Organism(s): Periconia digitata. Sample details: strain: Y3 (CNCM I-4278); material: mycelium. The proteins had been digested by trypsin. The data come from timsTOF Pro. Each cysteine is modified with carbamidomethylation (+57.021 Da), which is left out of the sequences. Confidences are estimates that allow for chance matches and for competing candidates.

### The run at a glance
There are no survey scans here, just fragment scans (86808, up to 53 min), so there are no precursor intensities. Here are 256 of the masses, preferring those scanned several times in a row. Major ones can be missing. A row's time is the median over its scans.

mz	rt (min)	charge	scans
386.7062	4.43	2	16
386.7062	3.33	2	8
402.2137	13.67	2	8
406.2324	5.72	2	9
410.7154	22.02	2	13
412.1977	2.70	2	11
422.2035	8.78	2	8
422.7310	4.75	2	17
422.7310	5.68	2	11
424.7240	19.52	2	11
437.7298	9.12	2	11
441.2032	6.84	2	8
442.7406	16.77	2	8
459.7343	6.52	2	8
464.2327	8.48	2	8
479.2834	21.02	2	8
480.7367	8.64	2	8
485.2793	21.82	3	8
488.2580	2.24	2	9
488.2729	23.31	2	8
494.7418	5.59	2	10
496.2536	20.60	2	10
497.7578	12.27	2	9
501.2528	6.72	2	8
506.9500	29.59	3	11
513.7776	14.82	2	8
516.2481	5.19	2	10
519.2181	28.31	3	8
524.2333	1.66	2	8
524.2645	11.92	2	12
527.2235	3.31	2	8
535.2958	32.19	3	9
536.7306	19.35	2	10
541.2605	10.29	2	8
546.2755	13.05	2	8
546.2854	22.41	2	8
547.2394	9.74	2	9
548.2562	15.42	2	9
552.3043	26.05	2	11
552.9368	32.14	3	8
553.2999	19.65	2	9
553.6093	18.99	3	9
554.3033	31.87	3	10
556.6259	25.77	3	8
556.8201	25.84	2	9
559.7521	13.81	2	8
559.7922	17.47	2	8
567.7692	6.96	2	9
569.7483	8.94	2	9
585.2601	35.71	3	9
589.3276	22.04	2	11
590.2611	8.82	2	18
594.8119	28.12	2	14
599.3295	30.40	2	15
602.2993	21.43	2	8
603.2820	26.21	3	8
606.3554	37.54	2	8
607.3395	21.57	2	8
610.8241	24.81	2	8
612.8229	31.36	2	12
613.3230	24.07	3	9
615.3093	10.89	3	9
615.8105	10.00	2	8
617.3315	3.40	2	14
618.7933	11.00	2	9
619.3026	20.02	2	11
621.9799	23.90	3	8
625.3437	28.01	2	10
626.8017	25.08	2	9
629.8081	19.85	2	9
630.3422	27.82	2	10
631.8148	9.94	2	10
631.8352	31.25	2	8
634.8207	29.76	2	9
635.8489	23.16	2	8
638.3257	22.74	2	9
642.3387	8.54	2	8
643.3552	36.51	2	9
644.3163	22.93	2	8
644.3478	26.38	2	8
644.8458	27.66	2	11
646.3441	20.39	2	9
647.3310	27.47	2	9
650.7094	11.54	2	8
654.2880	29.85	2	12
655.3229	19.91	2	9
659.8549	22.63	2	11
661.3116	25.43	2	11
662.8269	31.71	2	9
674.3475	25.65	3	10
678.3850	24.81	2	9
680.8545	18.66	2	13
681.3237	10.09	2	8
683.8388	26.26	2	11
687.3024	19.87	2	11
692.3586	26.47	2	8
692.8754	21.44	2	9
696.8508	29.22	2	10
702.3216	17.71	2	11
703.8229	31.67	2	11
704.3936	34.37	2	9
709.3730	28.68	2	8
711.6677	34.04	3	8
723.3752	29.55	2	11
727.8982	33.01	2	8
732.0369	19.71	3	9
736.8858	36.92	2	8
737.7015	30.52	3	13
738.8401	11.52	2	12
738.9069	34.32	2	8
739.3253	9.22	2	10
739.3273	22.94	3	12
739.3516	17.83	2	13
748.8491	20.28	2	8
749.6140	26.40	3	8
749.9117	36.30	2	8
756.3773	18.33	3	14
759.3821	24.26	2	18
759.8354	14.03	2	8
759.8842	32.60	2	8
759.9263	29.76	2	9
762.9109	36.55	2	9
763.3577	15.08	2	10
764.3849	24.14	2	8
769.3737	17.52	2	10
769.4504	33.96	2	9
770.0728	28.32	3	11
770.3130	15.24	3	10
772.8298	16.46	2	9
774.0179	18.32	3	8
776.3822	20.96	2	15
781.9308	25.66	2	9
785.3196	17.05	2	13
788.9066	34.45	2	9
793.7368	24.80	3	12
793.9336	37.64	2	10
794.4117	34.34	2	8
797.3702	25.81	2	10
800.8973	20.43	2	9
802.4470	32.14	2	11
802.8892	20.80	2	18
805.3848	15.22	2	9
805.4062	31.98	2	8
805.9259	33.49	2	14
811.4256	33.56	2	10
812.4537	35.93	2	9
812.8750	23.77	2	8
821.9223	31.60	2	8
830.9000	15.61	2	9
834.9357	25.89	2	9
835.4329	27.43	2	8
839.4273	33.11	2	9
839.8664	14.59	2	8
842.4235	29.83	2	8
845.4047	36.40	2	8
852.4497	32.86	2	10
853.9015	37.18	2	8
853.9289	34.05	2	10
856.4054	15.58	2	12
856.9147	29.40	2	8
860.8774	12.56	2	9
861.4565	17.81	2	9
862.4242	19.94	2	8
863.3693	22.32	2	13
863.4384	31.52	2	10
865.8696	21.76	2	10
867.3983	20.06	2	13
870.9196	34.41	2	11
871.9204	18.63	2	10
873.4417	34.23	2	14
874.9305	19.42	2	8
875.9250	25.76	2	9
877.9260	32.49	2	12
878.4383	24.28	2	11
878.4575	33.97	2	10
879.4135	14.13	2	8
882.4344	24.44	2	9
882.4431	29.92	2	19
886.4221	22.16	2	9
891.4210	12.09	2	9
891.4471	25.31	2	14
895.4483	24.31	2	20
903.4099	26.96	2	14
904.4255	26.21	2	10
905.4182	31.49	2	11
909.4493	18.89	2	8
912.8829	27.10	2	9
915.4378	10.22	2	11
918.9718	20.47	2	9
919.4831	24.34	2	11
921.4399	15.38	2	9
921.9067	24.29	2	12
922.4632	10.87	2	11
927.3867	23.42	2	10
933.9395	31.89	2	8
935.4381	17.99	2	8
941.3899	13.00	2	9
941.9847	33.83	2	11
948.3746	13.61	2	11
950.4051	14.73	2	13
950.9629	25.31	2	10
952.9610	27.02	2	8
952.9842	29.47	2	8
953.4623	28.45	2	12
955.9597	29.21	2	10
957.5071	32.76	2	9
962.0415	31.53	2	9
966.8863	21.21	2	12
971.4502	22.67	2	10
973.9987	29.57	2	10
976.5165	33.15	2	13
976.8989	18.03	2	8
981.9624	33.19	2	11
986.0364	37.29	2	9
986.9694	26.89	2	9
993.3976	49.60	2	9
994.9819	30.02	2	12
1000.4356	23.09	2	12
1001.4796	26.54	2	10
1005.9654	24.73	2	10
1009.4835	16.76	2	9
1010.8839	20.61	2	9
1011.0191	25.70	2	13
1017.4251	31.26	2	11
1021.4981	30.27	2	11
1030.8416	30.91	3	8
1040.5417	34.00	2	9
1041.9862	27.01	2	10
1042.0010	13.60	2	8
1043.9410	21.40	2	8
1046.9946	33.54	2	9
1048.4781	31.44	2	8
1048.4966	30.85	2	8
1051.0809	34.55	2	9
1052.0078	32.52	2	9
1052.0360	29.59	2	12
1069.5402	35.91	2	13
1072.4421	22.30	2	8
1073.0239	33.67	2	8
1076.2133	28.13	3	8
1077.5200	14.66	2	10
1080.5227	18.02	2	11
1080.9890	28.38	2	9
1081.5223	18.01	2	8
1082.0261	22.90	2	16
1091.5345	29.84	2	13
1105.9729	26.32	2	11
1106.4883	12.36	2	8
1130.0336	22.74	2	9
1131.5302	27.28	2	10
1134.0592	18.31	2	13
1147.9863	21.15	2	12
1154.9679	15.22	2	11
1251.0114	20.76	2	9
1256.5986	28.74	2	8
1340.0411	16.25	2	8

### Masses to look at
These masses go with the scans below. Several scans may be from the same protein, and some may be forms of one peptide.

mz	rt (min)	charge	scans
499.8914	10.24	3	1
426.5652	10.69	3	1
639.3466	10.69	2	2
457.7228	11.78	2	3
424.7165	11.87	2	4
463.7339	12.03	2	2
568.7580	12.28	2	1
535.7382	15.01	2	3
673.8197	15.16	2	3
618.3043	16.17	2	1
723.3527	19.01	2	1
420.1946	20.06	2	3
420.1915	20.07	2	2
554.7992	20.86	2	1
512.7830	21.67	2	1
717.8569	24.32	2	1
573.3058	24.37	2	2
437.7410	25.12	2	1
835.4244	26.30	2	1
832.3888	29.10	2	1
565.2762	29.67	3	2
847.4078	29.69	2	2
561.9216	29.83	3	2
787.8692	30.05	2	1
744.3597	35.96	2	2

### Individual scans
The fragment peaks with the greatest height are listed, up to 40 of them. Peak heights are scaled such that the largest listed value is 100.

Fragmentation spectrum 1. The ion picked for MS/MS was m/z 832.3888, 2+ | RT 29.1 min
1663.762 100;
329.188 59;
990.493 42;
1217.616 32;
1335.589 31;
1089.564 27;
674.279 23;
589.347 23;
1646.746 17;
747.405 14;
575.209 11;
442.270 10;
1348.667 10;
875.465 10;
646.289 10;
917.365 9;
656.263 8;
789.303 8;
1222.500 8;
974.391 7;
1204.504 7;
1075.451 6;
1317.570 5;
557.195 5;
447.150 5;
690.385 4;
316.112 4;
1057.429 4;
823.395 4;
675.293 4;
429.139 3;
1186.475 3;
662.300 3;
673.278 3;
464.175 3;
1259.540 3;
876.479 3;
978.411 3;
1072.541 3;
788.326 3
Peptide: EDAMQVDQGTFIPGR - very high
Source protein: Glutamate-rich WD repeat-containing protein 1 (PDIGIT_LOCUS14120, A0A9W4UV53)
Peaks accounted for:
- 316.112: b3
- 329.188: y3
- 429.139: b4-18
- 442.270: y4
- 447.150: b4
- 557.195: b5-18
- 575.209: b5
- 589.347: y5
- 656.263: b6-18
- 674.279: b6
- 690.385: y6
- 747.405: y7
- 789.303: b7
- 823.395: prec-18^2+
- 875.465: y8
- 917.365: b8
- 974.391: b9
- 990.493: y9
- 1057.429: b10-18
- 1072.541: y10-17
- 1075.451: b10
- 1089.564: y10
- 1204.504: b11-18
- 1217.616: y11
- 1222.500: b11
- 1317.570: b12-18
- 1335.589: b12
- 1348.667: y12
- 1663.762: prec

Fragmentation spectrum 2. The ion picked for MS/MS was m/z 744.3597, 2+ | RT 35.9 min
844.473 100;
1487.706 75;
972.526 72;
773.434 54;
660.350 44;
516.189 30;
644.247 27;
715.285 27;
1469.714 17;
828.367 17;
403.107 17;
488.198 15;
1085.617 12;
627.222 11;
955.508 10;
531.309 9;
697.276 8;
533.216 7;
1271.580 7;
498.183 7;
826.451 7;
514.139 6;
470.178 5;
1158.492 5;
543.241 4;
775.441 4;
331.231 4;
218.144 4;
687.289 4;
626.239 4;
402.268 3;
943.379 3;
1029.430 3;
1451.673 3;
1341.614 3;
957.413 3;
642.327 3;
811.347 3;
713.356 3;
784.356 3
Peptide: GDDDLQAIEEAIAK - very high
Source protein: Transketolase (PDIGIT_LOCUS14142, A0A9W4XQW2)
Peaks accounted for:
- 331.231: y3
- 402.268: y4
- 403.107: b4
- 488.198: a5
- 498.183: b5-18
- 516.189: b5
- 531.309: y5
- 626.239: b6-18
- 627.222: b6-17
- 644.247: b6
- 660.350: y6
- 687.289: a7
- 697.276: b7-18
- 715.285: b7
- 773.434: y7
- 811.347: b8-17
- 828.367: b8
- 844.473: y8
- 955.508: y9-17
- 957.413: b9
- 972.526: y9
- 1085.617: y10
- 1341.614: b13
- 1487.706: prec

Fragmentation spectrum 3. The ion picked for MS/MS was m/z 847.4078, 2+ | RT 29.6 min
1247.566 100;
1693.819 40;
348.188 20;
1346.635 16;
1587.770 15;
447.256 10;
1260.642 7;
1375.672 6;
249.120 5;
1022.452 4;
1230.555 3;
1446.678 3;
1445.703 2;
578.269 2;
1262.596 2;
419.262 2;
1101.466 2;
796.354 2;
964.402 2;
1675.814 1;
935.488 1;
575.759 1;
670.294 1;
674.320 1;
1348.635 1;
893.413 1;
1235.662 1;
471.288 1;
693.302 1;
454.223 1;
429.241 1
Peptide: TFVVPQEVTDMYHK - very high
Source protein: Transketolase (PDIGIT_LOCUS14142, A0A9W4XQW2)
Peaks accounted for:
- 249.120: b2
- 348.188: b3
- 419.262: a4
- 429.241: b4-18
- 447.256: b4
- 454.223: internal-VPQE
- 575.759: y9^2+
- 578.269: y4
- 670.294: internal-PQEVTD
- 693.302: y5
- 893.413: y7
- 1022.452: y8
- 1230.555: b11-17
- 1247.566: y10
- 1346.635: y11
- 1445.703: y12
- 1693.819: prec

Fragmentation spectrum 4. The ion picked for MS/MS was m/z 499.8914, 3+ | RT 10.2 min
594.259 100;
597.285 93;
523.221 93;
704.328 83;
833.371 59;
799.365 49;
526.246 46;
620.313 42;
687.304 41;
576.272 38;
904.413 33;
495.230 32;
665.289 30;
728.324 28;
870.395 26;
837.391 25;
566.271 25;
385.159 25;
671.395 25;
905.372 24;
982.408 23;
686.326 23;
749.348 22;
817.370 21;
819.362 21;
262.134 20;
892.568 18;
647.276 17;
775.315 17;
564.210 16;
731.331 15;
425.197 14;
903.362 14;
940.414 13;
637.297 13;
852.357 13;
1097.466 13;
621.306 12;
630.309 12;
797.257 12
Peptide: HAADGAAAEQEWNK - high
Source protein: Transketolase (PDIGIT_LOCUS14142, A0A9W4XQW2)
Peaks accounted for:
- 495.230: a6
- 523.221: b6
- 576.272: y4
- 594.259: b7
- 637.297: a8
- 647.276: b8-18
- 665.289: b8
- 686.326: y5-18
- 687.304: y5-17
- 704.328: y5
- 833.371: y6
- 904.413: y7
- 905.372: b10-17
Further peaks fit a co-eluting peptide: EAAMATYDK, charge 2, m/z 500.22; its peaks: y3 425.197, y4 526.246, y5 597.285, y6 728.324, y8 870.395

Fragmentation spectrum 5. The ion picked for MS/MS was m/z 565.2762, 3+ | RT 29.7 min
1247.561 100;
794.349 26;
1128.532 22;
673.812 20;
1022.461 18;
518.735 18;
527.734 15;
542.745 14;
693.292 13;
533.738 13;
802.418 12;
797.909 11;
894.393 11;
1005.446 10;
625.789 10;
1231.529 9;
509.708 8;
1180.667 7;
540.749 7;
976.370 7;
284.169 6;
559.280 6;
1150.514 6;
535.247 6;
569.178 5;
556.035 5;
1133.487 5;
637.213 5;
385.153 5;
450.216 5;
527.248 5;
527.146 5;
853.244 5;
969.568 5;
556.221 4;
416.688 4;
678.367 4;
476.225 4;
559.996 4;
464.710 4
The same neutral mass as scan 3, at another charge and at about the same time. The peaks in common include scan 3's y5, y8 and y10.
Peptide: TFVVPQEVTDMYHK - very high
Source protein: Transketolase (PDIGIT_LOCUS14142, A0A9W4XQW2)
Peaks accounted for:
- 284.169: y2
- 559.280: prec-18^3+
- 673.812: y11^2+
- 693.292: y5
- 794.349: y6
- 1005.446: y8-17
- 1022.461: y8
- 1133.487: y9-17
- 1150.514: y9
- 1247.561: y10

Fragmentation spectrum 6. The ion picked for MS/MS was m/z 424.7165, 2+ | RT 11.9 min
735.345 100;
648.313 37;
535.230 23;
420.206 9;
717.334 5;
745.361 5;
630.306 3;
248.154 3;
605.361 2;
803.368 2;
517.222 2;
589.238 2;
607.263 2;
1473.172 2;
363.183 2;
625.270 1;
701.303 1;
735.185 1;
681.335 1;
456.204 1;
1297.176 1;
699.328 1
Peptide: ISIDGDTK - very high
Source protein: Transketolase (PDIGIT_LOCUS14142, A0A9W4XQW2)
Peaks accounted for:
- 363.183: y3
- 420.206: y4
- 517.222: y5-18
- 535.230: y5
- 630.306: y6-18
- 648.313: y6
- 717.334: y7-18
- 735.345: y7

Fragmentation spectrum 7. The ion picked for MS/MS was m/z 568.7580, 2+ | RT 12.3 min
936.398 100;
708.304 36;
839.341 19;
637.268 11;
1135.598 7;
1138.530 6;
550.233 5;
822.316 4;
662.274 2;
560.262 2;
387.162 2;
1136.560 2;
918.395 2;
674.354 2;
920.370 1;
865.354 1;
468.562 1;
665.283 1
Peptide: SIPMASCTNR - very high
Source protein: Glutamate-rich WD repeat-containing protein 1 (PDIGIT_LOCUS14120, A0A9W4UV53)
Peaks accounted for:
- 550.233: y4
- 637.268: y5
- 708.304: y6
- 822.316: y7-17
- 839.341: y7
- 918.395: y8-18
- 936.398: y8

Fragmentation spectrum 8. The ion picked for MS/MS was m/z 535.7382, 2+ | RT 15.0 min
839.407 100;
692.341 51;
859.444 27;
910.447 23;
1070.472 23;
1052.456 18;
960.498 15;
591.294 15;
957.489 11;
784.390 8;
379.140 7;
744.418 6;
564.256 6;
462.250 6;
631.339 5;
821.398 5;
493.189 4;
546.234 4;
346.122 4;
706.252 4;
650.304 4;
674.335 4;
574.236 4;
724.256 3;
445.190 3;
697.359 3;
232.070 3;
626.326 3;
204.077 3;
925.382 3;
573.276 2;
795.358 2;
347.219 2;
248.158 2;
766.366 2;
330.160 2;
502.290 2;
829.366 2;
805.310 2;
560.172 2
Peptide: CAFTEDVTK - very high
Source protein: Transketolase (PDIGIT_LOCUS14142, A0A9W4XQW2)
Peaks accounted for:
- 204.077: a2
- 232.070: b2
- 248.158: y2
- 346.122: internal-TED
- 379.140: b3
- 445.190: internal-TEDV
- 462.250: y4
- 493.189: internal-FTED
- 591.294: y5
- 674.335: y6-18
- 692.341: y6
- 724.256: b6
- 805.310: b7-18
- 821.398: y7-18
- 839.407: y7
- 910.447: y8
- 1070.472: prec

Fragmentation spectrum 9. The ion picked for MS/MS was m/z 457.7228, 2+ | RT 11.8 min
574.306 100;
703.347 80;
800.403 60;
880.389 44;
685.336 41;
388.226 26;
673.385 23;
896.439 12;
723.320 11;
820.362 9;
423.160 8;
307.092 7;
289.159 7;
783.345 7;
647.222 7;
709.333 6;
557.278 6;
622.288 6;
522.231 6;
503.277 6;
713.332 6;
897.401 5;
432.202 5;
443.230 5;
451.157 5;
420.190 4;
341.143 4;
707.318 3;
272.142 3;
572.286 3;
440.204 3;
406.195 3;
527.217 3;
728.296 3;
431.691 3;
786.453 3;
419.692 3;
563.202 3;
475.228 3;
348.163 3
Peptide: NPEWVNR - very high
Source protein: Transketolase (PDIGIT_LOCUS14142, A0A9W4XQW2)
Peaks accounted for:
- 289.159: y2
- 341.143: b3
- 388.226: y3
- 527.217: b4
- 557.278: y4-17
- 574.306: y4
- 685.336: y5-18
- 703.347: y5
- 800.403: y6

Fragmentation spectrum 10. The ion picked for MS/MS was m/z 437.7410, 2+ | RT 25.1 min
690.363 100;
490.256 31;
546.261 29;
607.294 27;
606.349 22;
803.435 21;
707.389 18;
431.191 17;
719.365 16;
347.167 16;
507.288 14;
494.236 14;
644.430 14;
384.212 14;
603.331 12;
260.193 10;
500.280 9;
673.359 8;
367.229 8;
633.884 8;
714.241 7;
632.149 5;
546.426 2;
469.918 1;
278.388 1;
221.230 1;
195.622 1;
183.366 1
Peptide: ALSIDDLK - very high
Source protein: Transketolase (PDIGIT_LOCUS14142, A0A9W4XQW2)
Peaks accounted for:
- 260.193: y2
- 367.229: b4-18
- 490.256: y4
- 500.280: b5
- 603.331: y5
- 690.363: y6
- 803.435: y7

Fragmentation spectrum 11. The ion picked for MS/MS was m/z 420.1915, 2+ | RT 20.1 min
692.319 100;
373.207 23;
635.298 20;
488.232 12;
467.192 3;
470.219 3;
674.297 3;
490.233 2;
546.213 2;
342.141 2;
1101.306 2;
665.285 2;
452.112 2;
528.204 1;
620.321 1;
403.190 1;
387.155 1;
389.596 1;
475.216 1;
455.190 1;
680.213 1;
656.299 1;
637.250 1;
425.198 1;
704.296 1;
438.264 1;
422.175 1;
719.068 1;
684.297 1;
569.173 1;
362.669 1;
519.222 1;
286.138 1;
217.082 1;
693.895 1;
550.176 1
Peptide: FGFDPEK - high
Source protein: Transketolase (PDIGIT_LOCUS14142, A0A9W4XQW2)
Peaks accounted for:
- 373.207: y3
- 467.192: b4
- 470.219: y4-18
- 488.232: y4
- 635.298: y5
- 692.319: y6

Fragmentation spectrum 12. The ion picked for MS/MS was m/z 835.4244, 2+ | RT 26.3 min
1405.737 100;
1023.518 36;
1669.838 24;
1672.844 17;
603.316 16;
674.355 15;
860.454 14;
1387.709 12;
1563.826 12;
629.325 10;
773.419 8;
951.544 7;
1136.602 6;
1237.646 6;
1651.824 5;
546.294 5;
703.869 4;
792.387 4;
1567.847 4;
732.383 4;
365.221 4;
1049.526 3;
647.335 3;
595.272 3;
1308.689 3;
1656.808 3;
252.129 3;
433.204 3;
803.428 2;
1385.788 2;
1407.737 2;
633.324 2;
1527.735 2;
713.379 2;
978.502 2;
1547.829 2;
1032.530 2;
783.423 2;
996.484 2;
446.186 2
Peptide: TYPATIYSVAGTQAAR - very high
Source protein: Glutamate-rich WD repeat-containing protein 1 (PDIGIT_LOCUS14120, A0A9W4UV53)
Peaks accounted for:
- 433.204: b4
- 546.294: y5
- 603.316: y6
- 629.325: b6-18
- 633.324: internal-PATIYS
- 647.335: b6
- 674.355: y7
- 773.419: y8
- 792.387: b7-18
- 860.454: y9
- 978.502: b9-18
- 996.484: b9
- 1023.518: y10
- 1049.526: b10-18
- 1136.602: y11
- 1237.646: y12
- 1308.689: y13
- 1387.709: y14-18
- 1405.737: y14
- 1669.838: prec

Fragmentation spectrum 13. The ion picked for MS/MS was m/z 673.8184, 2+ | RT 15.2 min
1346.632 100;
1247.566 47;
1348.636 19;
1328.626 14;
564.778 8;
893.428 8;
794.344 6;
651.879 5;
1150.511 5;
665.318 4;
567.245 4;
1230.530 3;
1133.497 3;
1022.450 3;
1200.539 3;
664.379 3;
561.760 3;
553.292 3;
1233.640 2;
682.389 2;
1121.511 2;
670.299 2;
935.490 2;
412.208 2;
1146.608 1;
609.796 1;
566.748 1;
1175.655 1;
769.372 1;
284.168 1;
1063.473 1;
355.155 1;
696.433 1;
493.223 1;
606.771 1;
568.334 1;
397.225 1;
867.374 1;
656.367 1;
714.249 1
Against scan 3, this peptide measures about 347.18 Da lighter. The peaks in common include scan 3's y7, y8 and y10.
Peptide: VPQEVTDMYHK - very high
Source protein: Transketolase (PDIGIT_LOCUS14142, A0A9W4XQW2)
Peaks accounted for:
- 284.168: y2
- 553.292: b5
- 566.748: y9-18^2+
- 567.245: y9-17^2+
- 665.318: prec-17^2+
- 670.299: internal-PQEVTD
- 769.372: b7
- 794.344: y6
- 893.428: y7
- 1022.450: y8
- 1063.473: b9
- 1133.497: y9-17
- 1150.511: y9
- 1200.539: b10
- 1230.530: y10-17
- 1247.566: y10
- 1346.632: prec

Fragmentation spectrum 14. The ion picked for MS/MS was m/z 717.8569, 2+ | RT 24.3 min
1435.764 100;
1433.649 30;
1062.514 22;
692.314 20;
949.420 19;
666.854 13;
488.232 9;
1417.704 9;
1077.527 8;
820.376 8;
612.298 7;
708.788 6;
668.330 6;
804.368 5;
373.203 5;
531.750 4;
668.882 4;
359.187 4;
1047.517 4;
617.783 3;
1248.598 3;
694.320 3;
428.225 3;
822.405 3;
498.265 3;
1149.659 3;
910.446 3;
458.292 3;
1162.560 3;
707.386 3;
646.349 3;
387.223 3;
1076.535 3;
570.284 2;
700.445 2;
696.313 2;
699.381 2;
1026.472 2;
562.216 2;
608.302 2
Peptide: not identified

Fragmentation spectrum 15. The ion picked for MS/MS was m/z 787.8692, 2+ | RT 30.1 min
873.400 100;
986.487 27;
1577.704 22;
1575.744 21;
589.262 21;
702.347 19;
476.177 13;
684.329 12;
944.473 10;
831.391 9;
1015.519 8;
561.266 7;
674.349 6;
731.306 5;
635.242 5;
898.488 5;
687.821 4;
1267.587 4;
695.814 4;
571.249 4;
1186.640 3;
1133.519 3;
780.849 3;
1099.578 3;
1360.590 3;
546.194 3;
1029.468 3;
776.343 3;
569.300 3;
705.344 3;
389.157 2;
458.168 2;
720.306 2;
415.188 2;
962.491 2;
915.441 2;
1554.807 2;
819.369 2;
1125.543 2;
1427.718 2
Peptide: LSCDIIPDNLGSDR - high
Source protein: Glutamate-rich WD repeat-containing protein 1 (PDIGIT_LOCUS14120, A0A9W4UV53)
Peaks accounted for:
- 458.168: b4-18
- 476.177: b4
- 561.266: a5
- 571.249: b5-18
- 589.262: b5
- 674.349: a6
- 684.329: b6-18
- 687.821: y12^2+
- 702.347: b6
- 776.343: y7
- 873.400: y8
- 986.487: y9
- 1099.578: y10
- 1267.587: b12-18

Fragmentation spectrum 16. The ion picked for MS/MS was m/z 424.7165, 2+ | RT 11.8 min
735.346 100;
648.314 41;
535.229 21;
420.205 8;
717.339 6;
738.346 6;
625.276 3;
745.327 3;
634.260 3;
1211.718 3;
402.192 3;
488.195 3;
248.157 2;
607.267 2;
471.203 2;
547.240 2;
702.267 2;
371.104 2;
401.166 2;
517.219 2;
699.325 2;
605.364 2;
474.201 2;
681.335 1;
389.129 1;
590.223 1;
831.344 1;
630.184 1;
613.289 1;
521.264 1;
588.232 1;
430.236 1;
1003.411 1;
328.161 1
Same precursor as scan 6 and at about the same time. Recurring here: that scan's y4, y5, y6 and y7.
Peptide: ISIDGDTK - very high
Source protein: Transketolase (PDIGIT_LOCUS14142, A0A9W4XQW2)
Peaks accounted for:
- 248.157: y2
- 389.129: internal-DGDT
- 401.166: internal-IDGD
- 402.192: y4-18
- 420.205: y4
- 517.219: y5-18
- 535.229: y5
- 648.314: y6
- 717.339: y7-18
- 735.346: y7

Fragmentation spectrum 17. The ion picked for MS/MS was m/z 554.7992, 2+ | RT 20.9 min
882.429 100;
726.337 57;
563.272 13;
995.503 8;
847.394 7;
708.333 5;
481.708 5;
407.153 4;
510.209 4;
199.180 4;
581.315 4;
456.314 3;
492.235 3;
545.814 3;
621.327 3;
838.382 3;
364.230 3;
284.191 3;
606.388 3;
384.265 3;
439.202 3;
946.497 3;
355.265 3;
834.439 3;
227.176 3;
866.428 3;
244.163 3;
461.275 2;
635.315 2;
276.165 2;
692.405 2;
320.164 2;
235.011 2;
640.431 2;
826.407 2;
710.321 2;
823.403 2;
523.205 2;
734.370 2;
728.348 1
Peptide: LIGVYATDTR - very high
Source protein: WD40 repeat-like protein (PDIGIT_LOCUS15173, A0A9W4UWG9)
Peaks accounted for:
- 199.180: a2
- 227.176: b2
- 276.165: y2
- 284.191: b3
- 492.235: y4
- 563.272: y5
- 708.333: y6-18
- 726.337: y6
- 882.429: y8
- 995.503: y9

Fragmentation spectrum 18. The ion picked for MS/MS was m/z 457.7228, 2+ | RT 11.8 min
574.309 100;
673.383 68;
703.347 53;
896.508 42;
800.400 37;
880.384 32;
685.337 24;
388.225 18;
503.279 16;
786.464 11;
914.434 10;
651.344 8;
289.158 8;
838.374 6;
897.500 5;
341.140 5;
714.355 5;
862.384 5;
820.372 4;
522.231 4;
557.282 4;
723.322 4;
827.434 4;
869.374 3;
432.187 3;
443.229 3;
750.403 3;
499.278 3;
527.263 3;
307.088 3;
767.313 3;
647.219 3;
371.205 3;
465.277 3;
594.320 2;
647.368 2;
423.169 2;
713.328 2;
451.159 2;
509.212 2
The same precursor as scan 9 and at about the same time. Recurring here: scan 9's b3, y2, y3, y4, y5 and y6.
Peptide: NPEWVNR - very high
Source protein: Transketolase (PDIGIT_LOCUS14142, A0A9W4XQW2)
Peaks accounted for:
- 289.158: y2
- 341.140: b3
- 371.205: y3-17
- 388.225: y3
- 509.212: b4-18
- 557.282: y4-17
- 574.309: y4
- 685.337: y5-18
- 703.347: y5
- 800.400: y6
- 914.434: prec

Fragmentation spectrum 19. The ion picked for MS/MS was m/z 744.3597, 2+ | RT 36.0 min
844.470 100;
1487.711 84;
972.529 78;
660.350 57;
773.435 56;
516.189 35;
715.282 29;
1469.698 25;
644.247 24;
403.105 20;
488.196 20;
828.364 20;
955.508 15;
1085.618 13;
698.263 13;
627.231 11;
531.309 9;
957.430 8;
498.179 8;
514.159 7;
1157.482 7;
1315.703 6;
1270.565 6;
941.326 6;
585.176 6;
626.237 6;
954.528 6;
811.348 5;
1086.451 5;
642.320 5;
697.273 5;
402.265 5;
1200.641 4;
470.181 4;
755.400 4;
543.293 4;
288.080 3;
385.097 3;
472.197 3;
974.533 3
Same precursor as scan 2 and at about the same time. The peaks in common include scan 2's b8, y4, y5, y6, y7, y8, y9 and y10.
Peptide: GDDDLQAIEEAIAK - very high
Source protein: Transketolase (PDIGIT_LOCUS14142, A0A9W4XQW2)
Peaks accounted for:
- 288.080: b3
- 385.097: b4-18
- 402.265: y4
- 403.105: b4
- 472.197: internal-DDLQ
- 488.196: a5
- 498.179: b5-18
- 516.189: b5
- 531.309: y5
- 626.237: b6-18
- 644.247: b6
- 660.350: y6
- 697.273: b7-18
- 698.263: b7-17
- 715.282: b7
- 773.435: y7
- 811.348: b8-17
- 828.364: b8
- 844.470: y8
- 954.528: y9-18
- 955.508: y9-17
- 972.529: y9
- 1085.618: y10
- 1086.451: b10
- 1157.482: b11
- 1200.641: y11
- 1270.565: b12
- 1487.711: prec

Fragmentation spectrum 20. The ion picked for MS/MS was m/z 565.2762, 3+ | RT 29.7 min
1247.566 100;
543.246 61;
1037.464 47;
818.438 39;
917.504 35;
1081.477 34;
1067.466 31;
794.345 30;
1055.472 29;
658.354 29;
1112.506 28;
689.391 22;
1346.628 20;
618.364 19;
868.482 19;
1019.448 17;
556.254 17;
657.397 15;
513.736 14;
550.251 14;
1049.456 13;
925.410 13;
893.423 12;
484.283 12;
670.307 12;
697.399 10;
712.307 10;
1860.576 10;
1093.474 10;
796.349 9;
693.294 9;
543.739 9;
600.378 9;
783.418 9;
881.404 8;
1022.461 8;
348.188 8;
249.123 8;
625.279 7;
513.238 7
Same precursor as scan 5 and at about the same time. Shared peaks include that scan's y5, y6, y8 and y10.
Peptide: TFVVPQEVTDMYHK - very high
Source protein: Transketolase (PDIGIT_LOCUS14142, A0A9W4XQW2)
Peaks accounted for:
- 249.123: b2
- 348.188: b3
- 693.294: y5
- 783.418: b7-18
- 794.345: y6
- 893.423: y7
- 1022.461: y8
- 1247.566: y10
- 1346.628: y11

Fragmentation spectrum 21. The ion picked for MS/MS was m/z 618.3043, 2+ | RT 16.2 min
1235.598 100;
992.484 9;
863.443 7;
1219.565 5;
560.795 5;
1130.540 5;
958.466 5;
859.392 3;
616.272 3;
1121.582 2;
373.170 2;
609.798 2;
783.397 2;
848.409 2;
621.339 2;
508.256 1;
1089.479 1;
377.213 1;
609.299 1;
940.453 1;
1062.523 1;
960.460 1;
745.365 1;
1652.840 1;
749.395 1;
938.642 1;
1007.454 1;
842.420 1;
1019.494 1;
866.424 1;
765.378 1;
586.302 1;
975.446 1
Peptide: DKENQLMVMK - very high
Source protein: Glutamate-rich WD repeat-containing protein 1 (PDIGIT_LOCUS14120, A0A9W4UV53)
Peaks accounted for:
- 373.170: b3
- 377.213: y3
- 508.256: y4
- 560.795: y9^2+
- 609.299: prec-18^2+
- 609.798: prec-17^2+
- 621.339: y5
- 749.395: y6
- 859.392: b7
- 863.443: y7
- 940.453: b8-18
- 958.466: b8
- 975.446: y8-17
- 992.484: y8
- 1089.479: b9
- 1235.598: prec

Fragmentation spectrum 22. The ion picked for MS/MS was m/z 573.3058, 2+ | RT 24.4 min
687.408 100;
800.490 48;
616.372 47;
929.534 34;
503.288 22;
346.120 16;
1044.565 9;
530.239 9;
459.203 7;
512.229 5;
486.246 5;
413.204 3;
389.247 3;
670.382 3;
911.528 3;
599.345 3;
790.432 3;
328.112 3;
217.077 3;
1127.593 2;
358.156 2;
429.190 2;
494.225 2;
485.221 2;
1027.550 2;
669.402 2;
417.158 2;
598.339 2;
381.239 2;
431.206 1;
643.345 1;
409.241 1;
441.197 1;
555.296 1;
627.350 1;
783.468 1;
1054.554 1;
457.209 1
Peptide: TDELAINTIR - very high
Source protein: Transketolase (PDIGIT_LOCUS14142, A0A9W4XQW2)
Peaks accounted for:
- 217.077: b2
- 328.112: b3-18
- 346.120: b3
- 358.156: internal-DEL
- 389.247: y3
- 429.190: internal-DELA
- 431.206: a4
- 441.197: b4-18
- 459.203: b4
- 503.288: y4
- 512.229: b5-18
- 530.239: b5
- 599.345: y5-17
- 616.372: y5
- 669.402: y6-18
- 670.382: y6-17
- 687.408: y6
- 783.468: y7-17
- 800.490: y7
- 911.528: y8-18
- 929.534: y8
- 1044.565: y9

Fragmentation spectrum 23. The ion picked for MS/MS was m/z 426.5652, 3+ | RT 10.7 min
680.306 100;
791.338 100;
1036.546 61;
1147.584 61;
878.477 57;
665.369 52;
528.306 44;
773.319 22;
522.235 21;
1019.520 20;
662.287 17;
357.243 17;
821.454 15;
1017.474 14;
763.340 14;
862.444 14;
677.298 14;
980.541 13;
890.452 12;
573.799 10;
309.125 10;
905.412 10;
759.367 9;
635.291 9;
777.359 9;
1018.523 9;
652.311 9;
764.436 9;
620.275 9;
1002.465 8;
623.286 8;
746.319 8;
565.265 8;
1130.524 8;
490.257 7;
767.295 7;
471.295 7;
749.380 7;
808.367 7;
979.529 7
Peptide: LQGTGGVHGNPLK - very high
Source protein: Transketolase (PDIGIT_LOCUS14142, A0A9W4XQW2)
Peaks accounted for:
- 357.243: y3
- 471.295: y4
- 490.257: y10^2+
- 528.306: y5
- 573.799: y12-18^2+
- 665.369: y6
- 764.436: y7
- 821.454: y8
- 878.477: y9
- 979.529: y10
- 1018.523: b11
- 1019.520: y11-17
- 1036.546: y11
- 1147.584: y12-17

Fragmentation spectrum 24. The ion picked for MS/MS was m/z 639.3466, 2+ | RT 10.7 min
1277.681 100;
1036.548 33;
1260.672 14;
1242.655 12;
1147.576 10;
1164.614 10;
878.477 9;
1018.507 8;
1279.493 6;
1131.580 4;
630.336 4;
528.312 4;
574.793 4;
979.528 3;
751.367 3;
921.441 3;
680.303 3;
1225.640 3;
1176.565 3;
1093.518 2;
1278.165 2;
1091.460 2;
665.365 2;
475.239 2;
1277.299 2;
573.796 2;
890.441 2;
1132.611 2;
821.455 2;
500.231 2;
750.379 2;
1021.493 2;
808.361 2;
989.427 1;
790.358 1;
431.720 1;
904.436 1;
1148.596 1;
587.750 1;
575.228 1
The same neutral mass as scan 23, in a different charge state and at about the same time. The peaks in common include that scan's b11, y5, y6, y8, y9, y10 and y11.
Peptide: LQGTGGVHGNPLK - very high
Source protein: Transketolase (PDIGIT_LOCUS14142, A0A9W4XQW2)
Peaks accounted for:
- 528.312: y5
- 573.796: y12-18^2+
- 630.336: prec-18^2+
- 665.365: y6
- 750.379: b8
- 821.455: y8
- 878.477: y9
- 904.436: b10-17
- 921.441: b10
- 979.528: y10
- 1018.507: b11
- 1036.548: y11
- 1131.580: b12
- 1147.576: y12-17
- 1164.614: y12
- 1277.681: prec

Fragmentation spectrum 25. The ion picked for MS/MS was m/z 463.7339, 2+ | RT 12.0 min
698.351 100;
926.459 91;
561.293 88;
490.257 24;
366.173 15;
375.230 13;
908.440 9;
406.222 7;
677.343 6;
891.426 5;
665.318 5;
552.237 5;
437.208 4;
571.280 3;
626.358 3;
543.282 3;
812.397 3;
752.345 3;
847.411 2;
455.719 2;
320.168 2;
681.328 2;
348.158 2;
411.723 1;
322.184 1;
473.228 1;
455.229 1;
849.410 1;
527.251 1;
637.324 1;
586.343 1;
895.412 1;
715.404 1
Peptide: DLHADLSR - very high
Source protein: Transketolase (PDIGIT_LOCUS14142, A0A9W4XQW2)
Peaks accounted for:
- 322.184: internal-LHA
- 348.158: b3-18
- 366.173: b3
- 375.230: y3
- 406.222: y7^2+
- 437.208: b4
- 473.228: y4-17
- 490.257: y4
- 543.282: y5-18
- 552.237: b5
- 561.293: y5
- 637.324: a6
- 665.318: b6
- 681.328: y6-17
- 698.351: y6
- 752.345: b7
- 926.459: prec

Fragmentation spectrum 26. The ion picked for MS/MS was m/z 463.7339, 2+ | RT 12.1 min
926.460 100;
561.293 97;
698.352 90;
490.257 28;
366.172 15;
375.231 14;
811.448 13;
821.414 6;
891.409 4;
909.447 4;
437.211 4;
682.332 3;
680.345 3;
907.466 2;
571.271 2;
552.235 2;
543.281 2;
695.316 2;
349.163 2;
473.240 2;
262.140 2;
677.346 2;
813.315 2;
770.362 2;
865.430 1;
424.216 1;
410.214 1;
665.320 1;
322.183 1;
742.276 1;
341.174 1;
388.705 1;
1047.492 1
Same precursor as scan 25 and at about the same time. Recurring here: that scan's b3, b4, b5, b6, y3, y4, y5 and y6.
Peptide: DLHADLSR - very high
Source protein: Transketolase (PDIGIT_LOCUS14142, A0A9W4XQW2)
Peaks accounted for:
- 322.183: internal-LHA
- 366.172: b3
- 375.231: y3
- 437.211: b4
- 490.257: y4
- 543.281: y5-18
- 552.235: b5
- 561.293: y5
- 665.320: b6
- 680.345: y6-18
- 698.352: y6
- 926.460: prec

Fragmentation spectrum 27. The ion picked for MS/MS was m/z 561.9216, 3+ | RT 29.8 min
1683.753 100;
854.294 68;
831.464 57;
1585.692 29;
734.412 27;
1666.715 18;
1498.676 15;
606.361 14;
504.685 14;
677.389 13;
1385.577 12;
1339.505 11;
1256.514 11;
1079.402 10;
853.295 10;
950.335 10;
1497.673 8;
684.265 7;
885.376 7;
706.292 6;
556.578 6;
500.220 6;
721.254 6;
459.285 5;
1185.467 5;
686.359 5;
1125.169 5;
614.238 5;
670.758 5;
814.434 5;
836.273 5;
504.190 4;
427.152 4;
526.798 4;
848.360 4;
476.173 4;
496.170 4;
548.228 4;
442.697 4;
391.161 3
Peptide: no reliable match

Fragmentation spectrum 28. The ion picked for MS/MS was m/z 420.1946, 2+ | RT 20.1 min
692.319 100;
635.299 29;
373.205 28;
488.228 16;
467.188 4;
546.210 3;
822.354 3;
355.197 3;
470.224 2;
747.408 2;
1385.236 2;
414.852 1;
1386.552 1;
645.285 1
Same precursor as scan 11 and at about the same time. The peaks in common include scan 11's b4, y3, y4, y5 and y6.
Peptide: FGFDPEK - very high
Source protein: Transketolase (PDIGIT_LOCUS14142, A0A9W4XQW2)
Peaks accounted for:
- 355.197: y3-18
- 373.205: y3
- 467.188: b4
- 470.224: y4-18
- 488.228: y4
- 635.299: y5
- 692.319: y6

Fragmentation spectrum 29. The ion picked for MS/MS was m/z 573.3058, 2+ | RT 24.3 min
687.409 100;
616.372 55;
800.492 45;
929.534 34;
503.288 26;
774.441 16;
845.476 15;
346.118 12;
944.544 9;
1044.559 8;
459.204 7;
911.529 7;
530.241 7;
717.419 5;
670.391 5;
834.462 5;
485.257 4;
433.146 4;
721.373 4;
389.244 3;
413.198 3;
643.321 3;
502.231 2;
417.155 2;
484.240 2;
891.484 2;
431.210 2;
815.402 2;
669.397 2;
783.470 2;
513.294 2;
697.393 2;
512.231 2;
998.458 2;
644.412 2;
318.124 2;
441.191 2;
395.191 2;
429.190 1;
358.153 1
The same precursor as scan 22 and at about the same time. Recurring here: scan 22's b5, y3, y4, y5, y6, y7, y8 and y9.
Peptide: TDELAINTIR - very high
Source protein: Transketolase (PDIGIT_LOCUS14142, A0A9W4XQW2)
Peaks accounted for:
- 318.124: a3
- 346.118: b3
- 389.244: y3
- 431.210: a4
- 441.191: b4-18
- 459.204: b4
- 503.288: y4
- 512.231: b5-18
- 530.241: b5
- 616.372: y5
- 643.321: b6
- 669.397: y6-18
- 687.409: y6
- 783.470: y7-17
- 800.492: y7
- 911.529: y8-18
- 929.534: y8
- 1044.559: y9

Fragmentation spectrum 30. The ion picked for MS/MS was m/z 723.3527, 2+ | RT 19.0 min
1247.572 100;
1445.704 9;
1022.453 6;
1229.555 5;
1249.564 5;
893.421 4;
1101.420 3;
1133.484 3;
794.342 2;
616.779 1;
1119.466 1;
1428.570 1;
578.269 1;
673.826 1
Relative to scan 13, the neutral mass is about 99.07 Da heavier. The peaks in common include scan 13's y6, y7, y8 and y10.
Peptide: VVPQEVTDMYHK - very high
Source protein: Transketolase (PDIGIT_LOCUS14142, A0A9W4XQW2)
Peaks accounted for:
- 578.269: y4
- 673.826: y11^2+
- 794.342: y6
- 893.421: y7
- 1022.453: y8
- 1133.484: y9-17
- 1229.555: y10-18
- 1247.572: y10
- 1445.704: prec

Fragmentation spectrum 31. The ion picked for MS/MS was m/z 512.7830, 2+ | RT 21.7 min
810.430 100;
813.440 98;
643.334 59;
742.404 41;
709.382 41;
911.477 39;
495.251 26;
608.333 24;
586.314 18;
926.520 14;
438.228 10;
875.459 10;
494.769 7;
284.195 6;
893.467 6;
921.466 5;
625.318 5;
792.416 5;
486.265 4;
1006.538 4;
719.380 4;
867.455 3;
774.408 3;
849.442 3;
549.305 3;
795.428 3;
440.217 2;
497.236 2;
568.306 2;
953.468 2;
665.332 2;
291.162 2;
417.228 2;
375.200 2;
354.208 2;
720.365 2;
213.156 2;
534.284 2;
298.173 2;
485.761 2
Peptide: LTTTIGFGSK - very high
Source protein: Transketolase (PDIGIT_LOCUS14142, A0A9W4XQW2)
Peaks accounted for:
- 291.162: y3
- 298.173: b3-18
- 375.200: internal-IGFG
- 417.228: b4
- 438.228: y4
- 495.251: y5
- 608.333: y6
- 709.382: y7
- 792.416: y8-18
- 810.430: y8
- 893.467: y9-18
- 911.477: y9
Further peaks fit a co-eluting peptide: VLAVGPGGLDK, charge 2, m/z 513.29; its peaks: b2 213.156, b3 284.195, y6 586.314, y7 643.334, y8 742.404, y9 813.440, y10 926.520

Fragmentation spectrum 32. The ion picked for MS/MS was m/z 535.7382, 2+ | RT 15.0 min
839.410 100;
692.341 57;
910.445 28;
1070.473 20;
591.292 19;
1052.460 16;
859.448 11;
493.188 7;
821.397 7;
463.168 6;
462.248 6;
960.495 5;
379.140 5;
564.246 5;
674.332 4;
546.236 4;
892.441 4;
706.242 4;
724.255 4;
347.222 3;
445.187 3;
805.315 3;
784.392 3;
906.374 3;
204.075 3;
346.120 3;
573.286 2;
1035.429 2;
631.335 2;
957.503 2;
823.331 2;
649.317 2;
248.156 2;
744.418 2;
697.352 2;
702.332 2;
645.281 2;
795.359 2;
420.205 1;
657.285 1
The same precursor as scan 8 and at about the same time. Shared peaks include scan 8's b3, b6, y2, y4, y5, y6, y7 and y8.
Peptide: CAFTEDVTK - very high
Source protein: Transketolase (PDIGIT_LOCUS14142, A0A9W4XQW2)
Peaks accounted for:
- 204.075: a2
- 248.156: y2
- 346.120: internal-TED
- 347.222: y3
- 379.140: b3
- 420.205: y7^2+
- 445.187: internal-TEDV
- 462.248: y4
- 493.188: internal-FTED
- 573.286: y5-18
- 591.292: y5
- 674.332: y6-18
- 692.341: y6
- 706.242: b6-18
- 724.255: b6
- 805.315: b7-18
- 821.397: y7-18
- 823.331: b7
- 839.410: y7
- 892.441: y8-18
- 906.374: b8-18
- 910.445: y8
- 1070.473: prec

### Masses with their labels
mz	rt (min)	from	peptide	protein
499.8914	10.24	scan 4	HAADGAAAEQEWNK	Transketolase (A0A9W4XQW2)
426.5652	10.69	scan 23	LQGTGGVHGNPLK	Transketolase (A0A9W4XQW2)
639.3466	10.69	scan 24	LQGTGGVHGNPLK	Transketolase (A0A9W4XQW2)
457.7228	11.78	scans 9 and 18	NPEWVNR	Transketolase (A0A9W4XQW2)
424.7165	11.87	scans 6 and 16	ISIDGDTK	Transketolase (A0A9W4XQW2)
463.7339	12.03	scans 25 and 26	DLHADLSR	Transketolase (A0A9W4XQW2)
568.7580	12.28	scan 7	SIPMASCTNR	Glutamate-rich WD repeat-containing protein 1 (A0A9W4UV53)
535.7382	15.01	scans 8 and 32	CAFTEDVTK	Transketolase (A0A9W4XQW2)
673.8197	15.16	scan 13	VPQEVTDMYHK	Transketolase (A0A9W4XQW2)
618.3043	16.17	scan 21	DKENQLMVMK	Glutamate-rich WD repeat-containing protein 1 (A0A9W4UV53)
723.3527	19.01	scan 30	VVPQEVTDMYHK	Transketolase (A0A9W4XQW2)
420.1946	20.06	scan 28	FGFDPEK	Transketolase (A0A9W4XQW2)
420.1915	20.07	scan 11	FGFDPEK	Transketolase (A0A9W4XQW2)
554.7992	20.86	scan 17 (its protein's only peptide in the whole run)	LIGVYATDTR	WD40 repeat-like protein (A0A9W4UWG9) (rests on one peptide)
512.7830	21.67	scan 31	LTTTIGFGSK	Transketolase (A0A9W4XQW2)
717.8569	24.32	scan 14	no label	-
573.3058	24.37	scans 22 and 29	TDELAINTIR	Transketolase (A0A9W4XQW2)
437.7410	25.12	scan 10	ALSIDDLK	Transketolase (A0A9W4XQW2)
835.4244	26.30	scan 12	TYPATIYSVAGTQAAR	Glutamate-rich WD repeat-containing protein 1 (A0A9W4UV53)
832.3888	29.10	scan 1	EDAMQVDQGTFIPGR	Glutamate-rich WD repeat-containing protein 1 (A0A9W4UV53)
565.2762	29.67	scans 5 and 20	TFVVPQEVTDMYHK	Transketolase (A0A9W4XQW2)
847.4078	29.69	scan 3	TFVVPQEVTDMYHK	Transketolase (A0A9W4XQW2)
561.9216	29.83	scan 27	no label	-
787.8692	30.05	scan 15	LSCDIIPDNLGSDR	Glutamate-rich WD repeat-containing protein 1 (A0A9W4UV53)
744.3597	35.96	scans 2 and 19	GDDDLQAIEEAIAK	Transketolase (A0A9W4XQW2)

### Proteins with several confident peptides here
- Scans 1, 7, 12, 15 and 21: 5 peptides of Glutamate-rich WD repeat-containing protein 1 (PDIGIT_LOCUS14120, A0A9W4UV53). These scans cover residues 66-80, 109-122, 124-139, 142-151 and 182-191 of its 491 residues.
- Scans 2, 3, 4, 5, 6, 8, 9, 10, 11, 13, 16, 18, 19, 20, 22, 23, 24, 25, 26, 28, 29, 30, 31 and 32: 14 peptides of Transketolase (PDIGIT_LOCUS14142, A0A9W4XQW2). These scans cover residues 6-15, 54-60, 84-91, 190-206, 221-234, 247-269, 280-314 and 325-332 of its 684 residues.